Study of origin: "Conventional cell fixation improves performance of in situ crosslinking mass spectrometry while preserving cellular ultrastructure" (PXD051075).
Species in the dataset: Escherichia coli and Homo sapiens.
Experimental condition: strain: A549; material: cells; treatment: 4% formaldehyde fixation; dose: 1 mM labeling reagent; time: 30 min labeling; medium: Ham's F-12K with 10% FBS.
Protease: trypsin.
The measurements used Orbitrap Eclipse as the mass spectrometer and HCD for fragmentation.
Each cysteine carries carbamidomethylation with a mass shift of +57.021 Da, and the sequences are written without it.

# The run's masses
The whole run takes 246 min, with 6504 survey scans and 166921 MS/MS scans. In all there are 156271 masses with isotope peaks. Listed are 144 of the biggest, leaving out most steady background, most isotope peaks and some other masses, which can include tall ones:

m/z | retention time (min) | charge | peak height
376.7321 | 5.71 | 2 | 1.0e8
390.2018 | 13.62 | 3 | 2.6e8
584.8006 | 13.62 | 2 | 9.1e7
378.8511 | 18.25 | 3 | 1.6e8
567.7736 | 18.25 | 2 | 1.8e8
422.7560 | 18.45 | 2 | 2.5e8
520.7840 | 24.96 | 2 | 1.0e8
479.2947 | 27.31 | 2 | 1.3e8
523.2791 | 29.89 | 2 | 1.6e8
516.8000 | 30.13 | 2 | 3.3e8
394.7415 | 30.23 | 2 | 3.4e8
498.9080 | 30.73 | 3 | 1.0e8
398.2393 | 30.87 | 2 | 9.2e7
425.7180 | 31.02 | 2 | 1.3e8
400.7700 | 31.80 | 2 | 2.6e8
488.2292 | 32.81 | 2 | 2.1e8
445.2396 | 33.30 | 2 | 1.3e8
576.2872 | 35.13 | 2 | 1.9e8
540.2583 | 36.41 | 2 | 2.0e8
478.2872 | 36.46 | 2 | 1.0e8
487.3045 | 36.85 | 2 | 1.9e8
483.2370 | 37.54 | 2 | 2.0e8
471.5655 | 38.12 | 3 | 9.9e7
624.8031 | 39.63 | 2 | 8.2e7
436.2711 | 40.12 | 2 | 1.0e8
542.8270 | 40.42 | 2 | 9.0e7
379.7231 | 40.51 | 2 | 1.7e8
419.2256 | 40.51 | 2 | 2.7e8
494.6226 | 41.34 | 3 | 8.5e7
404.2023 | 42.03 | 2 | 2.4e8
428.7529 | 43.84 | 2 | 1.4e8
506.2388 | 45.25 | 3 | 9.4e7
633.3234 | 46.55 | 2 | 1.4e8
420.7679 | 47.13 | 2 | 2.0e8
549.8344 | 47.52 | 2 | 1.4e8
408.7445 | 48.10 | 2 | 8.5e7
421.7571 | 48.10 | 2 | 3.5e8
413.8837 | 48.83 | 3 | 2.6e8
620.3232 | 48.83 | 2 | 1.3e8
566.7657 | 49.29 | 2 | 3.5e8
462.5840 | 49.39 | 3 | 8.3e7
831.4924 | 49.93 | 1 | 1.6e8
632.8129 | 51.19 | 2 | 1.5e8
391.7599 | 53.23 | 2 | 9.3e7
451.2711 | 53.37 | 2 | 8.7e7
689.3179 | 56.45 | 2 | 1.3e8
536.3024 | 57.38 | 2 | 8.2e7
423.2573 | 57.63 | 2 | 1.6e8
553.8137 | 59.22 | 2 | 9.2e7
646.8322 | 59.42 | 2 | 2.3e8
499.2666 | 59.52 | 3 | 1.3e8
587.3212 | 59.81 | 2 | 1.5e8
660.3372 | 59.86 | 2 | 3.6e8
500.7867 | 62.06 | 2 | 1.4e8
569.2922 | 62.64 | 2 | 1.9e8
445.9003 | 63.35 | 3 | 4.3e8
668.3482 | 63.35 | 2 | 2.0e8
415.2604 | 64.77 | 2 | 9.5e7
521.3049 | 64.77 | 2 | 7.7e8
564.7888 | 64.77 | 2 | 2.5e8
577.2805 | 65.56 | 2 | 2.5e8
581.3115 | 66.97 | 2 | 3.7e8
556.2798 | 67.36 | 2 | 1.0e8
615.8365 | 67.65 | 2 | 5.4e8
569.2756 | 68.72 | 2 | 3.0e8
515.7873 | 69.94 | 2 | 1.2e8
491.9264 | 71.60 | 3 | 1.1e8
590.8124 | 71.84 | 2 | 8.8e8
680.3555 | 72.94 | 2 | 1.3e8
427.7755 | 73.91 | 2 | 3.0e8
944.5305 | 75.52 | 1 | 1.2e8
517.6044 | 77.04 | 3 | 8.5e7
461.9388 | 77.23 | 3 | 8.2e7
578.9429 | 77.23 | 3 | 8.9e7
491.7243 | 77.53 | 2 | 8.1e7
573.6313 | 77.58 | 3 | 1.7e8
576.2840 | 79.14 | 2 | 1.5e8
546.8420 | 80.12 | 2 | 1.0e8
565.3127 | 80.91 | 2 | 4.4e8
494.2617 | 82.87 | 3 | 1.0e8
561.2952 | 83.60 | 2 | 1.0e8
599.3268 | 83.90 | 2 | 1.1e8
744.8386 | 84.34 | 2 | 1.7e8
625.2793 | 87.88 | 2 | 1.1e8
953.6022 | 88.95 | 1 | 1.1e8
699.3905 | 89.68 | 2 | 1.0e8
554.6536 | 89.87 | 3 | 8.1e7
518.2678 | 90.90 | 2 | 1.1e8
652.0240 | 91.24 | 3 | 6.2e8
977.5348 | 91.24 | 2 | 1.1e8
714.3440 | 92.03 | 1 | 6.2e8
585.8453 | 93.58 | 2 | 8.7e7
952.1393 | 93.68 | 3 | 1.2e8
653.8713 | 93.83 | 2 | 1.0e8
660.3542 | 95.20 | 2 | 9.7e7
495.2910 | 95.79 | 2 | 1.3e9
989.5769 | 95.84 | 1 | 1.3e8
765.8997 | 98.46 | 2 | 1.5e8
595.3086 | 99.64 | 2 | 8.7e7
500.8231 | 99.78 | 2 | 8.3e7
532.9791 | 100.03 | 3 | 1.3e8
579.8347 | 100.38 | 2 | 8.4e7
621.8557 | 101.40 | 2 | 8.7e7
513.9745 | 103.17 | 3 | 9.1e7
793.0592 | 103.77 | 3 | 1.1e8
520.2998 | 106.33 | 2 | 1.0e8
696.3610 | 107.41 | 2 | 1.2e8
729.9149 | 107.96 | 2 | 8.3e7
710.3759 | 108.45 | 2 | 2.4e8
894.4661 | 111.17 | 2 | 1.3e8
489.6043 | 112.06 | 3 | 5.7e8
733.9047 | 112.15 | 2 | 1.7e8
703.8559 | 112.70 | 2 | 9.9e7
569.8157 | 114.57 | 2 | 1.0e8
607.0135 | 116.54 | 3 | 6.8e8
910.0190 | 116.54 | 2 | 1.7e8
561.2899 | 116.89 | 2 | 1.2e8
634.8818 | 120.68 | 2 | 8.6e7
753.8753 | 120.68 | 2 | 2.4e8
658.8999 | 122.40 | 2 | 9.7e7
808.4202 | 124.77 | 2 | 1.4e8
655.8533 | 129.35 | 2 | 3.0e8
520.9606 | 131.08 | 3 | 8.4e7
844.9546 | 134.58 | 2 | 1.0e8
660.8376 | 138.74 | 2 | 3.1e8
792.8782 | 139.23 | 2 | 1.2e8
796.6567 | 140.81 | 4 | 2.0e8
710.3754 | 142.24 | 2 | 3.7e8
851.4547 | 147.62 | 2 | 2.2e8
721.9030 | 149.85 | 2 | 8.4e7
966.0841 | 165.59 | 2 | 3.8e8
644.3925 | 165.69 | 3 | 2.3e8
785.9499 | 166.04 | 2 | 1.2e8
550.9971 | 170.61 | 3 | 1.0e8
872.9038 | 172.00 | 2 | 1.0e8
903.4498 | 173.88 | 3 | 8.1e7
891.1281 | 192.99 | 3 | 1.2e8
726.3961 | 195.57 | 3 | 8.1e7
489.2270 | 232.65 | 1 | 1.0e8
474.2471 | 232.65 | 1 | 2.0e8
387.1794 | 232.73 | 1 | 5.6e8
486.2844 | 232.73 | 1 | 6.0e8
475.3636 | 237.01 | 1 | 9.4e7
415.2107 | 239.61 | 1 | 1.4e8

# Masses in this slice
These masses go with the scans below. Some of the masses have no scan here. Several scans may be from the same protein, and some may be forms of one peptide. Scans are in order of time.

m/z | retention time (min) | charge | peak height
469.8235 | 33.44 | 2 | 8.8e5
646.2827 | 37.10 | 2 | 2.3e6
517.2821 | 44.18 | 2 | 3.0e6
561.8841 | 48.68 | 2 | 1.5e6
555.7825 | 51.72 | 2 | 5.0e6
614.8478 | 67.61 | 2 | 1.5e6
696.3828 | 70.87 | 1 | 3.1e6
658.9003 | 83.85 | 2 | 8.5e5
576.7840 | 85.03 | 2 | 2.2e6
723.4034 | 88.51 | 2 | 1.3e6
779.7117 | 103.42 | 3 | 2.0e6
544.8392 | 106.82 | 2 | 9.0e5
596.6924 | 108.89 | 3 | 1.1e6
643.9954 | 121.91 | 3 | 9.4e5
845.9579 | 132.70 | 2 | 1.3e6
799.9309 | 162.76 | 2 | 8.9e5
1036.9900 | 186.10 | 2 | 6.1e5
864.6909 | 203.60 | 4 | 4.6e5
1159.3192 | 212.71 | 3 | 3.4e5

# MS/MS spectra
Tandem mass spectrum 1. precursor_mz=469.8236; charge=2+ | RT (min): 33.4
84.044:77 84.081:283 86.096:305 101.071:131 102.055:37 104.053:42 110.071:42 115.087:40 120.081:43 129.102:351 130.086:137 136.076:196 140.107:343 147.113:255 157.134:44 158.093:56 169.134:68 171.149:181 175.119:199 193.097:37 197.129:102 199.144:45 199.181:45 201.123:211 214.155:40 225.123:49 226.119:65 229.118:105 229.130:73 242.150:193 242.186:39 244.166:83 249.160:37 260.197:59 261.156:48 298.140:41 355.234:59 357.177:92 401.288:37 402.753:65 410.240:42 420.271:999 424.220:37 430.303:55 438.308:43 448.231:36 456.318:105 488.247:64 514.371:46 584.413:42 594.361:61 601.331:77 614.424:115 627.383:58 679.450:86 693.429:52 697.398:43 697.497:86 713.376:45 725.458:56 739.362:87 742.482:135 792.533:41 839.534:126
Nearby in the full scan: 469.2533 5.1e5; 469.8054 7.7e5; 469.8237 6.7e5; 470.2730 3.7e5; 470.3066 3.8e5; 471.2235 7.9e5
Explained peaks: y1 +K = 147.113 | y2 +I = 260.197 | y4 +PV = 456.318 | y5 +K = 584.413 | y6 +L = 697.497 | b2 +GK(prop) = 242.150 | b3 +L = 355.234 | b6 +KPV = 679.450 | b7 +I = 792.533 | y1-H2O = 129.102 | y1-NH3 = 130.086 | y2-H2O = 242.186 | y4-H2O = 438.308 | b2-NH3 = 225.123 | a2 = 214.155 | imm K-NH3 = 84.081 | imm L/I = 86.096
Likeliest peptide: GK(prop)LKPVIK
Estimated confidence: very likely

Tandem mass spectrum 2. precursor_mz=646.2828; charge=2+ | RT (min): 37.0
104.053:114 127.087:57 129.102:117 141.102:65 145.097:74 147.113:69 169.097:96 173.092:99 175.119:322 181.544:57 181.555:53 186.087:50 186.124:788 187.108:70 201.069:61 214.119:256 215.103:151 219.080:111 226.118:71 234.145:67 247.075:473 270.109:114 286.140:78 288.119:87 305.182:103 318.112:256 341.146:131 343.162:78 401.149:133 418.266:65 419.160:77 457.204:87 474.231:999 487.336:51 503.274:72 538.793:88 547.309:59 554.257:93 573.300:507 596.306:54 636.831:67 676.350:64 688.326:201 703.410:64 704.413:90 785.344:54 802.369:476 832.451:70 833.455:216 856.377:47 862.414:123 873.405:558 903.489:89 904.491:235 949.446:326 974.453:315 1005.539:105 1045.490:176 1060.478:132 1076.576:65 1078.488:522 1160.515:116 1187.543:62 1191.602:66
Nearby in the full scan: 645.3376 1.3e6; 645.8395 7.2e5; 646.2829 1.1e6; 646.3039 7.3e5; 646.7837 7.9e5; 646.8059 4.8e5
Explained peaks: y1 +R = 175.119 | y4 +PSD = 474.231 | y5 +V = 573.300 | y6 +D = 688.326 | y7 +N = 802.369 | y8 +A = 873.405 | y9 +T = 974.453 | y10 +A = 1045.490 | y11 +D = 1160.515 | b2 +MD = 247.075 | b3 +A = 318.112 | b4 +T = 419.160 | y4-NH3 = 457.204 | y7-NH3 = 785.344 | y8-NH3 = 856.377 | b4-H2O = 401.149 | a2 = 219.080 | internal-AT-CO = 145.097 | internal-AT = 173.092 | internal-AN = 186.087 | internal-DV-CO = 187.108 | internal-DV = 215.103 | internal-DAT-H2O = 270.109 | internal-DAT = 288.119 | imm M = 104.053
Likeliest peptide: MDATANDVPSDR
Estimated confidence: near certain
Likely also present: NVESGEEELASK (2+, m/z 646.30): y1 = 147.113 | b2 = 214.119 | y2 = 234.145 | y3 = 305.182 | b3 = 343.162 | y4 = 418.266 | y5 = 547.309 | y6 = 676.350 | y8 = 862.414 | y9 = 949.446 | y10 = 1078.488

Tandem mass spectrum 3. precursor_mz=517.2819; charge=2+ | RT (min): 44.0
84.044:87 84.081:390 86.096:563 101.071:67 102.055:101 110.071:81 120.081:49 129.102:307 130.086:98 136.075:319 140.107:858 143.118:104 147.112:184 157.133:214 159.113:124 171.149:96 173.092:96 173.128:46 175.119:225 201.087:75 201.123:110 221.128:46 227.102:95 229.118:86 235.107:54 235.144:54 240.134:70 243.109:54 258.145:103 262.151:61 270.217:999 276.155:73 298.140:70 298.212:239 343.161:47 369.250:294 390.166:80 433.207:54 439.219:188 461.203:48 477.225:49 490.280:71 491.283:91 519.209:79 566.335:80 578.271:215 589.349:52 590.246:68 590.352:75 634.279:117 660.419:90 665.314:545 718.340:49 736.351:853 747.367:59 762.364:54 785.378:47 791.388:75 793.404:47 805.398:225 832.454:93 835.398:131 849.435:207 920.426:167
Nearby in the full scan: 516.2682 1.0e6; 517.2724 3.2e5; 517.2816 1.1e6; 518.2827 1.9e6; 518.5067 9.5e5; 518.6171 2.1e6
Explained peaks: y1 +K = 147.112 | y2 +E = 276.155 | y3 +Y = 439.219 | y5 +PE = 665.314 | y6 +A = 736.351 | y7 +L = 849.435 | b2 +K(prop)L = 298.212 | b3 +A = 369.250 | y1-H2O = 129.102 | y1-NH3 = 130.086 | y2-H2O = 258.145 | y6-H2O = 718.340 | a1 = 157.133 | a2 = 270.217 | internal-PE = 227.102 | internal-APE = 298.140 | internal-PEY = 390.166 | internal-APEY = 461.203 | internal-PEYE = 519.209 | imm E-H2O = 84.044 | imm K-NH3 = 84.081 | imm L/I = 86.096 | imm E = 102.055 | imm Y = 136.075
Likeliest peptide: K(prop)LAPEYEK
Estimated confidence: very likely

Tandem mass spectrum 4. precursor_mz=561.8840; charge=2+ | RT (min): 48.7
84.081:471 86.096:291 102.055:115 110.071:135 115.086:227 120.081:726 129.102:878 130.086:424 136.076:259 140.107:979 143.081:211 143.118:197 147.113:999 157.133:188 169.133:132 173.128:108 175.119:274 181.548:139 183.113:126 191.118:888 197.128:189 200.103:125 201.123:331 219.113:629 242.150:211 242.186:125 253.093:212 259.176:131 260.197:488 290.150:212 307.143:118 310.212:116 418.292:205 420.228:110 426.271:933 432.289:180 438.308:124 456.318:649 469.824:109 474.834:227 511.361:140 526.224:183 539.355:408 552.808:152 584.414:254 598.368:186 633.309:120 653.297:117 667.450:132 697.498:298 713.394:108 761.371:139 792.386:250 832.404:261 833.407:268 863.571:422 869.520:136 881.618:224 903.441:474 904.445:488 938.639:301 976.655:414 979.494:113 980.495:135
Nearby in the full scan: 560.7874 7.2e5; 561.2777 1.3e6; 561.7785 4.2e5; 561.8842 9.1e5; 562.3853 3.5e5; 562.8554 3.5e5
Against scan 1, this peptide measures about 184.12 Da heavier. Recurring here: that scan's y1, y2, y4, y5 and y6. Shifted by that mass: that scan's b2 to 426.271 (b3 here), b3 to 539.355 (b4 here), b6 to 863.571 (b7 here), b7 to 976.655 (b8 here).
Explained peaks: y1 +K = 147.113 | y2 +I = 260.197 | y4 +PV = 456.318 | y5 +K = 584.414 | y6 +L = 697.498 | y7 +K(prop) = 881.618 | y8 +G = 938.639 | y8^2+ = 469.824 | b2 +K(prop)G = 242.150 | b3 +K(prop) = 426.271 | b4 +L = 539.355 | b5 +K = 667.450 | b7 +PV = 863.571 | b7^2+ = 432.289 | b8 +I = 976.655 | y1-H2O = 129.102 | y1-NH3 = 130.086 | y2-H2O = 242.186 | y4-H2O = 438.308 | a1 = 157.133 | a4 = 511.361 | internal-PVI = 310.212 | imm K-NH3 = 84.081 | imm L/I = 86.096
Likeliest peptide: K(prop)GK(prop)LKPVIK
Estimated confidence: likely
Runners-up: (prop)-KGK(prop)LKPVIK, long shot
The fragments leave the site open.

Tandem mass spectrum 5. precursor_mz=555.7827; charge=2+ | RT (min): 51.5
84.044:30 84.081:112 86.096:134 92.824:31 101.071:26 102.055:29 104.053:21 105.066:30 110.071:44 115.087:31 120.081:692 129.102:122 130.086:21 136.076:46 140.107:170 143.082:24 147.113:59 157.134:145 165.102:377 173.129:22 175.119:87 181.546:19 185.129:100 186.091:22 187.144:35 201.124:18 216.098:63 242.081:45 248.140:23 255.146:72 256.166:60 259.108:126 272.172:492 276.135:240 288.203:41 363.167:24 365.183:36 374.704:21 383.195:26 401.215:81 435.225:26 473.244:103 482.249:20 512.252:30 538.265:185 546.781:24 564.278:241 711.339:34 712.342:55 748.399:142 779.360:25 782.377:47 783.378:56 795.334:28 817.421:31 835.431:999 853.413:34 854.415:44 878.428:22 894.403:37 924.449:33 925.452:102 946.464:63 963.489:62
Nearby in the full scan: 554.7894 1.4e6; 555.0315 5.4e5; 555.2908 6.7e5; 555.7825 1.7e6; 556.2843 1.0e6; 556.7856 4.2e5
Explained peaks: y1 +R = 175.119 | y2 +P = 272.172 | y3 +E = 401.215 | y4 +Y = 564.278 | y5 +K(prop) = 748.399 | y5^2+ = 374.704 | y6 +S = 835.431 | y7 +Q = 963.489 | y7^2+ = 482.249 | b2 +FQ = 276.135 | b3 +S = 363.167 | y2-NH3 = 255.146 | y6-H2O = 817.421 | y7-NH3 = 946.464 | y7-H2O^2+ = 473.244 | b2-NH3 = 259.108 | a2 = 248.140 | prec-H2O^2+ = 546.781 | internal-QS = 216.098 | internal-SK(prop)Y = 435.225 | imm E-H2O = 84.044 | imm Q = 101.071 | imm E = 102.055 | imm F = 120.081 | imm Y = 136.076
Likeliest peptide: FQSK(prop)YEPR
Estimated confidence: very likely

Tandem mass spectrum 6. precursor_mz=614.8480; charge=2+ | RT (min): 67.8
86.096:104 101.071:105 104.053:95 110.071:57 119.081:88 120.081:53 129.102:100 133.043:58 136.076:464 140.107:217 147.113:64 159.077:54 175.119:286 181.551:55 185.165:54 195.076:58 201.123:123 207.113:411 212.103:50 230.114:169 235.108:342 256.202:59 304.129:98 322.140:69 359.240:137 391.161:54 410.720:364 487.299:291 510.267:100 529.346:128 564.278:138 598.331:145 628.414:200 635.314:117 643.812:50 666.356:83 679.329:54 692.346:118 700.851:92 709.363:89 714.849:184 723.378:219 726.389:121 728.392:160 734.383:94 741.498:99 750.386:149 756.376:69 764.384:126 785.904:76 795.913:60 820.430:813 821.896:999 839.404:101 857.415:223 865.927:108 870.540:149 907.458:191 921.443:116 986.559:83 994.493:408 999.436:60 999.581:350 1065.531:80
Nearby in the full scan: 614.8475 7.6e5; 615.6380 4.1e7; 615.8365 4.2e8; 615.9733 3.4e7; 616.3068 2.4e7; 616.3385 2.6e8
Explained peaks: y1 +R = 175.119 | y4 +AK(prop)V = 529.346 | y5 +V = 628.414 | y6 +I = 741.498 | y7 +E = 870.540 | y8 +E = 999.581 | b2 +TQ = 230.114 | b2-H2O = 212.103 | imm L/I = 86.096 | imm Q = 101.071
Likeliest peptide: TQEEIVAK(prop)VR
Estimated confidence: toss-up

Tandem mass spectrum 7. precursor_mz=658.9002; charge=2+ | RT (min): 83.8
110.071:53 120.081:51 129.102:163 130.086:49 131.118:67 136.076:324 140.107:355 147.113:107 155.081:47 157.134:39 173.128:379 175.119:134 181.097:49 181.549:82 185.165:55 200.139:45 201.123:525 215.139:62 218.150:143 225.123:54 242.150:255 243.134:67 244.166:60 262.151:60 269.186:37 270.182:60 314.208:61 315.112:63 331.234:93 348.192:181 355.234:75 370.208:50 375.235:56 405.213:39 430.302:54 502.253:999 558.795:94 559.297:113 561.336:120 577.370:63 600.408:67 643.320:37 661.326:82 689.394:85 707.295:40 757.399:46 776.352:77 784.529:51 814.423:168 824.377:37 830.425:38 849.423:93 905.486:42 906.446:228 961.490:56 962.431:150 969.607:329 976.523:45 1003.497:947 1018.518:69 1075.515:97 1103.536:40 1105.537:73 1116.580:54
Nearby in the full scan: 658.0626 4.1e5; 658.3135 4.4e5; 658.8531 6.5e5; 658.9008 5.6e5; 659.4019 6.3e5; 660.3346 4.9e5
Explained peaks: y1 +K = 147.113 | y2 +A = 218.150 | y3 +I = 331.234 | y4 +V = 430.302 | y6 +GL = 600.408 | y7 +K(prop) = 784.529 | y9 +GQ = 969.607 | y10^2+ +K(prop) = 577.370 | b2 +YK(prop) = 348.192 | b3 +G = 405.213 | y1-H2O = 129.102 | y1-NH3 = 130.086 | y2-H2O = 200.139 | y2-NH3 = 201.123 | y3-NH3 = 314.208 | internal-GLV = 270.182 | internal-K(prop)GL = 355.234 | internal-K(prop)GQ = 370.208 | imm Y = 136.076
Likeliest peptide: YK(prop)GQK(prop)GLVIAK
Estimated confidence: very likely

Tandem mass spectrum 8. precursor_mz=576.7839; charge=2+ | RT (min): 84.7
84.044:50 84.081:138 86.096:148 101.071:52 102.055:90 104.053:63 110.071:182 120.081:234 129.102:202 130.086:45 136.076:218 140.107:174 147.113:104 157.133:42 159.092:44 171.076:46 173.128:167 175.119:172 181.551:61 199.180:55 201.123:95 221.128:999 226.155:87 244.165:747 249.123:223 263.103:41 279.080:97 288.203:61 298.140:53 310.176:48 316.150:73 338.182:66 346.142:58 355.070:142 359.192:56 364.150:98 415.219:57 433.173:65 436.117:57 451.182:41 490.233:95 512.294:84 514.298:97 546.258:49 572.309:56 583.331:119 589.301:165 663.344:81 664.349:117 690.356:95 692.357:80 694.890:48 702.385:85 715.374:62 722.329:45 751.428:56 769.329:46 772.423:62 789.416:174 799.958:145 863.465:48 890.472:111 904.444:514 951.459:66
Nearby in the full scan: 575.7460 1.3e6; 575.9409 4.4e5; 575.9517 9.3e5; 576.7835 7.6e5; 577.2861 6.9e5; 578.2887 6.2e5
Explained peaks: y1 +K = 147.113 | y2 +P = 244.165 | y3 +D = 359.192 | y4 +M = 490.233 | y5 +V = 589.301 | y6 +I = 702.385 | y7 +S = 789.416 | y8 +D = 904.444 | b2 +TF = 249.123 | b3 +D = 364.150 | b4 +S = 451.182 | y1-H2O = 129.102 | y1-NH3 = 130.086 | y2-H2O = 226.155 | b3-H2O = 346.142 | b4-H2O = 433.173 | b5-H2O = 546.258 | a2 = 221.128 | internal-SI-CO = 173.128 | internal-SI = 201.123 | internal-FD = 263.103 | internal-DSI-H2O = 298.140 | internal-DSI = 316.150 | internal-DSIV = 415.219 | imm K-NH3 = 84.081 | imm L/I = 86.096 | imm M = 104.053 | imm F = 120.081
Likeliest peptide: TFDSIVMDPK
Estimated confidence: near certain

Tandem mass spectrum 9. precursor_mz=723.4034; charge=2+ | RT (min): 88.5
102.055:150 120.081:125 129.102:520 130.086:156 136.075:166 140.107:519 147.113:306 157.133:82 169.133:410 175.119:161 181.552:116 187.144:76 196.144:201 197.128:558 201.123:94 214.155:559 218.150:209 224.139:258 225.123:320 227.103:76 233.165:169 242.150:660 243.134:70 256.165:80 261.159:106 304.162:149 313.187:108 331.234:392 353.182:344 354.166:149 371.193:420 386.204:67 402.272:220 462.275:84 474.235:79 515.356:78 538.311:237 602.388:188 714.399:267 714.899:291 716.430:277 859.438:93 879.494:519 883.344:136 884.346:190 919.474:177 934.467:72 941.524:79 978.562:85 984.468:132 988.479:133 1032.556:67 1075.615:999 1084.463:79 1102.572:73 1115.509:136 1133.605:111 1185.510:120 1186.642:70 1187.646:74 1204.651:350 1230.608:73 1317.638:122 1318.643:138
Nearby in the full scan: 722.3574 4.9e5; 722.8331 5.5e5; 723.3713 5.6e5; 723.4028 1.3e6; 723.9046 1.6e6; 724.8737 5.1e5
Explained peaks: y1 +K = 147.113 | y2 +K(prop) = 331.234 | y3 +A = 402.272 | y4 +L = 515.356 | y5 +S = 602.388 | y6 +N = 716.430 | y7 +Y = 879.494 | y8 +V = 978.562 | y9 +P = 1075.615 | y9^2+ = 538.311 | y10 +E = 1204.651 | b2 +QL = 242.150 | b3 +E = 371.193 | y1-H2O = 129.102 | y1-NH3 = 130.086 | y10-H2O = 1186.642 | b2-H2O = 224.139 | b2-NH3 = 225.123 | b3-H2O = 353.182 | b3-NH3 = 354.166 | a2 = 214.155 | prec-H2O^2+ = 714.399 | internal-PV-CO = 169.133 | internal-PV = 197.128 | internal-SL = 201.123 | internal-EP = 227.103 | internal-LE = 243.134 | internal-AK(prop) = 256.165 | internal-NSLA = 386.204 | internal-PVYN = 474.235 | imm E = 102.055 | imm Y = 136.075 | prec-H2O^2+ iso1 = 714.899 | y10-H2O iso1 = 1187.646
Likeliest peptide: QLEPVYNSLAK(prop)K
Estimated confidence: very likely

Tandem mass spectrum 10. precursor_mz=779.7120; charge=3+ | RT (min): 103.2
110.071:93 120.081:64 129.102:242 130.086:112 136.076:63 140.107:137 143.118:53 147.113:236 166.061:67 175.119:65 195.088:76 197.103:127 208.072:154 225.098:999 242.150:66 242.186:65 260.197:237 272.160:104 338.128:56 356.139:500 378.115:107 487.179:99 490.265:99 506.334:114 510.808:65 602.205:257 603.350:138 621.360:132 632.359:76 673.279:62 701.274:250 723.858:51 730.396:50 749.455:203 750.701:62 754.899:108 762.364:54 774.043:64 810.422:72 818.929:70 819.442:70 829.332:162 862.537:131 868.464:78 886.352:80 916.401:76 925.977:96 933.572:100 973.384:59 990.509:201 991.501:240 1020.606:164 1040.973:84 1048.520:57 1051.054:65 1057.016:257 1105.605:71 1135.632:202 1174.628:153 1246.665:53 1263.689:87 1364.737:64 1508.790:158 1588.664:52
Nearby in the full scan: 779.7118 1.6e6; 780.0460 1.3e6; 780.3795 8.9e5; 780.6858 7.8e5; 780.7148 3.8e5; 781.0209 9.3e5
Explained peaks: y1 +K = 147.113 | y2 +L = 260.197 | y4 +FV = 506.334 | y5 +D = 621.360 | y6 +K = 749.455 | y7 +I = 862.537 | y8 +A = 933.572 | y9 +S = 1020.606 | y9^2+ = 510.808 | y10 +D = 1135.632 | y11 +Q = 1263.689 | y12 +T = 1364.737 | y14 +GS = 1508.790 | y14^2+ = 754.899 | y15^2+ +Q = 818.929 | y16^2+ +V = 868.464 | y17^2+ +D = 925.977 | y18^2+ +M = 991.501 | y19^2+ +M = 1057.016 | y20^3+ +H = 750.701 | b2 +SH = 225.098 | b3 +M = 356.139 | b4 +M = 487.179 | b5 +D = 602.205 | b6 +V = 701.274 | b7 +Q = 829.332 | b8 +G = 886.352 | b9 +S = 973.384 | b15 = 1588.664 | b17^2+ +KD = 916.401 | y1-H2O = 129.102 | y1-NH3 = 130.086 | y2-H2O = 242.186 | y5-H2O = 603.350 | y11-NH3 = 1246.665 | y15-NH3^2+ = 810.422 | b3-H2O = 338.128 | a2 = 197.103 | a6 = 673.279 | prec-NH3^3+ = 774.043 | internal-SAI = 272.160 | internal-MMD = 378.115 | internal-KDFV = 490.265 | imm H = 110.071 | imm F = 120.081
Likeliest peptide: SHMMDVQGSTQDSAIKDFVLK
Estimated confidence: near certain

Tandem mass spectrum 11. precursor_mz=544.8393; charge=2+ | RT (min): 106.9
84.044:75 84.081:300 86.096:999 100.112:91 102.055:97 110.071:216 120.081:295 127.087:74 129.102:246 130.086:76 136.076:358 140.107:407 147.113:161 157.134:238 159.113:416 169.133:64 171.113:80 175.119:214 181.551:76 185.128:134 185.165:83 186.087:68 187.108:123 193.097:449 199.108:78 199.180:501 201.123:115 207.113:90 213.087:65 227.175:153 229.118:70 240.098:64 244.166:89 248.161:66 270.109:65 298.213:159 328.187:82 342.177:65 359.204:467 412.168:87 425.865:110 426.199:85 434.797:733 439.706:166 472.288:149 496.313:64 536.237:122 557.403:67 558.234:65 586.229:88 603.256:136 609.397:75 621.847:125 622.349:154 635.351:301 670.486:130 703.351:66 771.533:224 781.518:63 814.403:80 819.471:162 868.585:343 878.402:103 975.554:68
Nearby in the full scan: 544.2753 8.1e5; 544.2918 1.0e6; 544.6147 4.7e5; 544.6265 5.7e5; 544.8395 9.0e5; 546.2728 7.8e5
Explained peaks: y1 +K = 147.113 | y4 +K(prop)IL = 557.403 | y5 +I = 670.486 | y6 +T = 771.533 | y7 +P = 868.585 | y7^2+ = 434.797 | y1-H2O = 129.102 | y1-NH3 = 130.086 | a2 = 193.097 | internal-PTIK(prop) = 496.313 | internal-PTIK(prop)I = 609.397 | imm K-NH3 = 84.081 | imm L/I = 86.096 | imm Y = 136.076
Likeliest peptide: GYPTIK(prop)ILK
Estimated confidence: likely
Runners-up: GYPTIK(prop)LLK, long shot
Leucine and isoleucine cannot be told apart here.

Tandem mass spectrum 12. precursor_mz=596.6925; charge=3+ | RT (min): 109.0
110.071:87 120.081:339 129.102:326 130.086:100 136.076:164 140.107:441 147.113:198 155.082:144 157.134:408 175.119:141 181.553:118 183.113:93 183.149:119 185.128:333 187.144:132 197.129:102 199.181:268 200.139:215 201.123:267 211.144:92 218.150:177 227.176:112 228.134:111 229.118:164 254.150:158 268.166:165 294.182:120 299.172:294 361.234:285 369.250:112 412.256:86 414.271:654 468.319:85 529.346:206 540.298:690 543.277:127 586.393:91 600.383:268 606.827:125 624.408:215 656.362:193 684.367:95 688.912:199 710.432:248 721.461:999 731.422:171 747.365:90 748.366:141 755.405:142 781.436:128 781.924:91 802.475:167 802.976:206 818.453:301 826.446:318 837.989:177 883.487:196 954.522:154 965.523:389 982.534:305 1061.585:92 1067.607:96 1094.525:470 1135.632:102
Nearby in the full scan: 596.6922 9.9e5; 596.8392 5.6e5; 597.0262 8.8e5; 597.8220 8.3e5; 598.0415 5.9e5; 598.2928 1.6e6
Explained peaks: y1 +K = 147.113 | y2 +A = 218.150 | y4 +PV = 414.271 | y6 +PI = 624.408 | y7 +P = 721.461 | y7^2+ = 361.234 | y10 +DK(prop)D = 1135.632 | y12^2+ +LK = 688.912 | y14^2+ +NI = 802.475 | y15^2+ +A = 837.989 | b2 +IA = 185.128 | b3 +N = 299.172 | b4 +I = 412.256 | b9 = 1067.607 | y1-H2O = 129.102 | y1-NH3 = 130.086 | y2-H2O = 200.139 | y2-NH3 = 201.123 | a2 = 157.134 | internal-PVA = 268.166 | internal-KDK(prop)D = 543.277 | y14^2+ iso1 = 802.976
Likeliest peptide: IANILKDK(prop)DPPIPVAK
Estimated confidence: likely
Runners-up: IANILK(prop)DKDPPIPVAK, long shot
The fragments leave the site open.

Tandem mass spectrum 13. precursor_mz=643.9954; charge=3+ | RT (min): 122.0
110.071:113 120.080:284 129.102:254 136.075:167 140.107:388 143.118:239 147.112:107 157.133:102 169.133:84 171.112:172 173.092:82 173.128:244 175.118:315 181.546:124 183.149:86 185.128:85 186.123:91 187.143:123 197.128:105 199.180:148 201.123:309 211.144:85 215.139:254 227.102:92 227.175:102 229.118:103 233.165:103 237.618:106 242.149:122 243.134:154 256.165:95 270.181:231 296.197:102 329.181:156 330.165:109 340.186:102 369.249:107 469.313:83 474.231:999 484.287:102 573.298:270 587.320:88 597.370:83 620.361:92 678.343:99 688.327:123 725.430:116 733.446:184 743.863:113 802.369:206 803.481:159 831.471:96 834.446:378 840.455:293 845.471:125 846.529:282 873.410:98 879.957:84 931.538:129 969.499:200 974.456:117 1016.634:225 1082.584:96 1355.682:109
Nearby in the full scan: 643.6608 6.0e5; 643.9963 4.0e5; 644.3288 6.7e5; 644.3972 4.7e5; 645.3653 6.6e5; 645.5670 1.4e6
Explained peaks: y1 +R = 175.118 | y4 +PSD = 474.231 | y4^2+ = 237.618 | y5 +V = 573.298 | y6 +D = 688.327 | y7 +N = 802.369 | y8 +A = 873.410 | y9 +T = 974.456 | b2 +GL = 171.112 | b3 +V = 270.181 | a2 = 143.118 | internal-IAK(prop) = 369.249
Likeliest peptide: GLVIAK(prop)MDATANDVPSDR with an M+1 precursor
Estimated confidence: very likely

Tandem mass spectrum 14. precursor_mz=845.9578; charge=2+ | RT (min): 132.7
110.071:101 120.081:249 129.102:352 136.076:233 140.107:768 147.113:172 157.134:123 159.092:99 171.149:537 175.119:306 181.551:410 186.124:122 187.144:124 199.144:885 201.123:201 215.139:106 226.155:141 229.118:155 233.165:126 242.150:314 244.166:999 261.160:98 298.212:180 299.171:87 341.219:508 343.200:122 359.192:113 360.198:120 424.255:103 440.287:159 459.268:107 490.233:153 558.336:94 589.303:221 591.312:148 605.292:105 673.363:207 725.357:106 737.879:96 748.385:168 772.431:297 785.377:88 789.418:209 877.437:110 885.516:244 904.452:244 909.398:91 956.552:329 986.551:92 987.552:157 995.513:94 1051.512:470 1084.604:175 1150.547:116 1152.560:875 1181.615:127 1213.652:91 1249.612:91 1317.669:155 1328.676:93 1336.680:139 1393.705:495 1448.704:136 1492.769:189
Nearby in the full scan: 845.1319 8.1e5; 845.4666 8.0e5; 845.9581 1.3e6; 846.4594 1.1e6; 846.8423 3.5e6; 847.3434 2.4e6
Compared with scan 8, this peptide measures about 538.35 Da heavier. The peaks in common include scan 8's y1, y2, y3, y4, y5, y7 and y8.
Explained peaks: y1 +K = 147.113 | y2 +P = 244.166 | y3 +D = 359.192 | y4 +M = 490.233 | y5 +V = 589.303 | y7 +SI = 789.418 | y8 +D = 904.452 | y9 +F = 1051.512 | y10 +T = 1152.560 | y11 +K(prop) = 1336.680 | y12 +G = 1393.705 | y13 +V = 1492.769 | b2 +VV = 199.144 | b3 +V = 298.212 | y1-H2O = 129.102 | y2-H2O = 226.155 | y13-H2O^2+ = 737.879 | b10-H2O = 1084.604 | a2 = 171.149 | internal-SI = 201.123 | internal-GK(prop) = 242.150 | internal-VGK(prop) = 341.219 | internal-GK(prop)T = 343.200 | internal-VVGK(prop) = 440.287 | imm F = 120.081
Likeliest peptide: VVVGK(prop)TFDSIVMDPK
Estimated confidence: very likely

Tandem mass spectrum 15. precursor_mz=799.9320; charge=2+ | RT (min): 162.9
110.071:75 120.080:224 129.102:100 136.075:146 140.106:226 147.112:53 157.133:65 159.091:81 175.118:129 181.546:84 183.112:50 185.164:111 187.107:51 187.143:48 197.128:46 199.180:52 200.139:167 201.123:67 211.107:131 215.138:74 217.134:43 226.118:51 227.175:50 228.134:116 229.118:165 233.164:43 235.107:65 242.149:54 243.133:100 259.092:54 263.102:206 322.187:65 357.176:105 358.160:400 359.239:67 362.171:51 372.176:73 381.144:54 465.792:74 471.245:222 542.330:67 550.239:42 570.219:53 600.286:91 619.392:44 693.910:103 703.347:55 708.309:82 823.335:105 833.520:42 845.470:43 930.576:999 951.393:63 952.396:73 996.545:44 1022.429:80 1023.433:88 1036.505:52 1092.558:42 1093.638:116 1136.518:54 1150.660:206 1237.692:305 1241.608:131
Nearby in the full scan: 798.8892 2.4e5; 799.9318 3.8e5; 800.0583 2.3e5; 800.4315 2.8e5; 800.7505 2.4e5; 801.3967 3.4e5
Explained peaks: y1 +R = 175.118 | y2 +F = 322.187 | y4 +K(prop)I = 619.392 | y6 +TL = 833.520 | y7 +P = 930.576 | y7^2+ = 465.792 | y8 +Y = 1093.638 | y9 +G = 1150.660 | y10 +S = 1237.692 | b2 +FD = 263.102 | b3 +V = 362.171 | a2 = 235.107 | imm F = 120.080 | imm Y = 136.075
Likeliest peptide: FDVSGYPTLK(prop)IFR
Estimated confidence: very likely

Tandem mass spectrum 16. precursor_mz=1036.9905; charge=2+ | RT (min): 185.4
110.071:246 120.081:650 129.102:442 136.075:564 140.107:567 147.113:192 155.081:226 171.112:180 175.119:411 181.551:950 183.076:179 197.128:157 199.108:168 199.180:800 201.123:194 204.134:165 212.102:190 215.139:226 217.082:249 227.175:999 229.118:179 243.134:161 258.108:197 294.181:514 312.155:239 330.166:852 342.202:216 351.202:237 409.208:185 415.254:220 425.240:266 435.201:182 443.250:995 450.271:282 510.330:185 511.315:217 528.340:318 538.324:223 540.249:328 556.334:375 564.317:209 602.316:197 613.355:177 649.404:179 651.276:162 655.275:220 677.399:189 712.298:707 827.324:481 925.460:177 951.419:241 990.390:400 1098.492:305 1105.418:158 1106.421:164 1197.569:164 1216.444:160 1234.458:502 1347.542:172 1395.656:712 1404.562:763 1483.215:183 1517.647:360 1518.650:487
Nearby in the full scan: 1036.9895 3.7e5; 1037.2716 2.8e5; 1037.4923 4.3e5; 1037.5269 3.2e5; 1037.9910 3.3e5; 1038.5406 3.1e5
Explained peaks: none
Likeliest peptide: no peptide assigned

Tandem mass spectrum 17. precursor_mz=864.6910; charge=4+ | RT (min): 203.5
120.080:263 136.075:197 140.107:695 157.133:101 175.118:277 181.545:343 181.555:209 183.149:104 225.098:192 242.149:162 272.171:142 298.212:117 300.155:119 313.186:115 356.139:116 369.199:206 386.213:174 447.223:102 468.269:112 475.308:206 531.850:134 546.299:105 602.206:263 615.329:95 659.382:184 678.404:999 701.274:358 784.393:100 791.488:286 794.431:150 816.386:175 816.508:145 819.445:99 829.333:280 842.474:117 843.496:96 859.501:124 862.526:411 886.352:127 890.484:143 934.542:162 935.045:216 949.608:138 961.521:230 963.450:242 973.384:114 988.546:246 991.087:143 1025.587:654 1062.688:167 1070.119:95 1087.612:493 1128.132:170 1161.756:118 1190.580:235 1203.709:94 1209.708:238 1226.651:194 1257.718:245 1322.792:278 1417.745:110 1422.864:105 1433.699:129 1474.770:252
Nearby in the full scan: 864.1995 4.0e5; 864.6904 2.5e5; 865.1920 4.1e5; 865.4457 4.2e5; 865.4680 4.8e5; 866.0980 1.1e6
Against scan 10, this peptide measures about 1118.62 Da heavier. Shared peaks include scan 10's b2, b3, b5, b6, b7, b8 and b9. Moved by the same mass, divided by the ion's charge: that scan's y9^2+ to 1070.119 (y18^2+ here).
Explained peaks: y1 +R = 175.118 | y3 +GH = 369.199 | y4 +V = 468.269 | y6 +PL = 678.404 | y7 +L = 791.488 | y8 +A = 862.526 | y9 +Y = 1025.587 | y10 +K(prop) = 1209.708 | y11 +L = 1322.792 | y14^2+ +DFV = 842.474 | y15^2+ +K(prop) = 934.542 | y16^2+ +I = 991.087 | y18^2+ +SA = 1070.119 | b2 +SH = 225.098 | b3 +M = 356.139 | b5 +MD = 602.206 | b6 +V = 701.274 | b7 +Q = 829.333 | b8 +G = 886.352 | b9 +S = 973.384 | internal-IK(prop) = 298.212 | internal-K(prop)D = 300.155 | internal-K(prop)DF = 447.223 | imm F = 120.080 | imm Y = 136.075 | y15^2+ iso1 = 935.045
Likeliest peptide: SHMMDVQGSTQDSAIK(prop)DFVLK(prop)YALPLVGHR
Estimated confidence: very likely

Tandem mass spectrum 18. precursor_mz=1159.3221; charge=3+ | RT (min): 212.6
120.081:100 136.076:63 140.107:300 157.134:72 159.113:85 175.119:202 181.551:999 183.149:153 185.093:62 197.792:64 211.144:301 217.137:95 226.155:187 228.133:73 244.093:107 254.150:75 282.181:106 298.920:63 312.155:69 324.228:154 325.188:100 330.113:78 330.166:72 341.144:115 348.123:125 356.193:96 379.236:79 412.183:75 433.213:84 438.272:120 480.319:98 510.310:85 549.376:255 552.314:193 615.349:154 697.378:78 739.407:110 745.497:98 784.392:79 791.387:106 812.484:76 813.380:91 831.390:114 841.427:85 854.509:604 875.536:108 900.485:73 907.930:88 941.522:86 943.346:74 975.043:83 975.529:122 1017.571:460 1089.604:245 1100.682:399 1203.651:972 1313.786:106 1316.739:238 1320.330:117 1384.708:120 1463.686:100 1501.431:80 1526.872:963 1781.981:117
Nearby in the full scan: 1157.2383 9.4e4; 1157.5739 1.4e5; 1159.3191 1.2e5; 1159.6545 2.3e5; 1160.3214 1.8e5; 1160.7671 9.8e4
Explained peaks: y1 +R = 175.119 | y6^2+ = 379.236 | y7 +P = 854.509 | y8 +Y = 1017.571 | y9 +W = 1203.651 | y10 +I = 1316.739 | y12 +PL = 1526.872 | y22^2+ = 1313.786 | b3 +MTD = 348.123 | b18^2+ = 975.043 | b3-H2O = 330.113 | b8-H2O = 831.390 | b14-NH3^2+ = 739.407 | internal-PVG = 254.150 | internal-TDL-H2O = 312.155 | internal-PLL = 324.228 | internal-PLN = 325.188 | internal-TDL = 330.166 | internal-GNK(prop) = 356.193 | internal-PLNL = 438.272 | internal-PLIW = 510.310 | internal-PKPLL = 549.376 | internal-PVGNK(prop) = 552.314 | imm Y = 136.076
Likeliest peptide: MTDLTSSIPKPLLPVGNK(prop)PLIWYPLNLLER with an M+1 precursor
Estimated confidence: long shot

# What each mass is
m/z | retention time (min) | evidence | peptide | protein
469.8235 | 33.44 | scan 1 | GK(prop)LKPVIK | PDIA4
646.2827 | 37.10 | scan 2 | MDATANDVPSDR | PDIA4
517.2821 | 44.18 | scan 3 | K(prop)LAPEYEK | PDIA4
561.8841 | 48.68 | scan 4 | K(prop)GK(prop)LKPVIK (site uncertain) | PDIA4
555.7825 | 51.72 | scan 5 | FQSK(prop)YEPR | PDIA4
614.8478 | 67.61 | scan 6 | TQEEIVAK(prop)VR (only a guess) | PDIA4, if the peptide is right
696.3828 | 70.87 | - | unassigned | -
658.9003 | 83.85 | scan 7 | YK(prop)GQK(prop)GLVIAK | PDIA4
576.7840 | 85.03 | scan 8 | TFDSIVMDPK | PDIA4
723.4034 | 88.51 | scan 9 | QLEPVYNSLAK(prop)K | PDIA4
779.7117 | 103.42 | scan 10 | SHMMDVQGSTQDSAIKDFVLK | PDIA4
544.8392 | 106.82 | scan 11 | GYPTIK(prop)ILK (I or L uncertain) | PDIA4 (or a close relative)
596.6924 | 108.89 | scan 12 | IANILKDK(prop)DPPIPVAK (site uncertain) | PDIA4
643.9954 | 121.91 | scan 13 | GLVIAK(prop)MDATANDVPSDR with an M+1 precursor | PDIA4
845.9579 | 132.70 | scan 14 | VVVGK(prop)TFDSIVMDPK | PDIA4
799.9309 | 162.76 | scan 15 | FDVSGYPTLK(prop)IFR | PDIA4
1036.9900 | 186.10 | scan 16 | unassigned | -
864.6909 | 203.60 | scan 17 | SHMMDVQGSTQDSAIK(prop)DFVLK(prop)YALPLVGHR | PDIA4
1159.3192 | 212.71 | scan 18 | MTDLTSSIPKPLLPVGNK(prop)PLIWYPLNLLER with an M+1 precursor (only a guess) | EIF2B3, if the peptide is right

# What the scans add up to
- Scans 1, 2, 3, 4, 5, 7, 8, 9, 10, 11, 12, 13, 14, 15 and 17: 15 peptides of Protein disulfide-isomerase A4 (PDIA4, P13667). These scans cover residues 104-119, 136-144, 211-218, 247-259, 363-400, 507-515, 529-543 and 560-594 of its 645 residues. 1 of the peptides could also come from a close relative. Scan 6 may belong here too.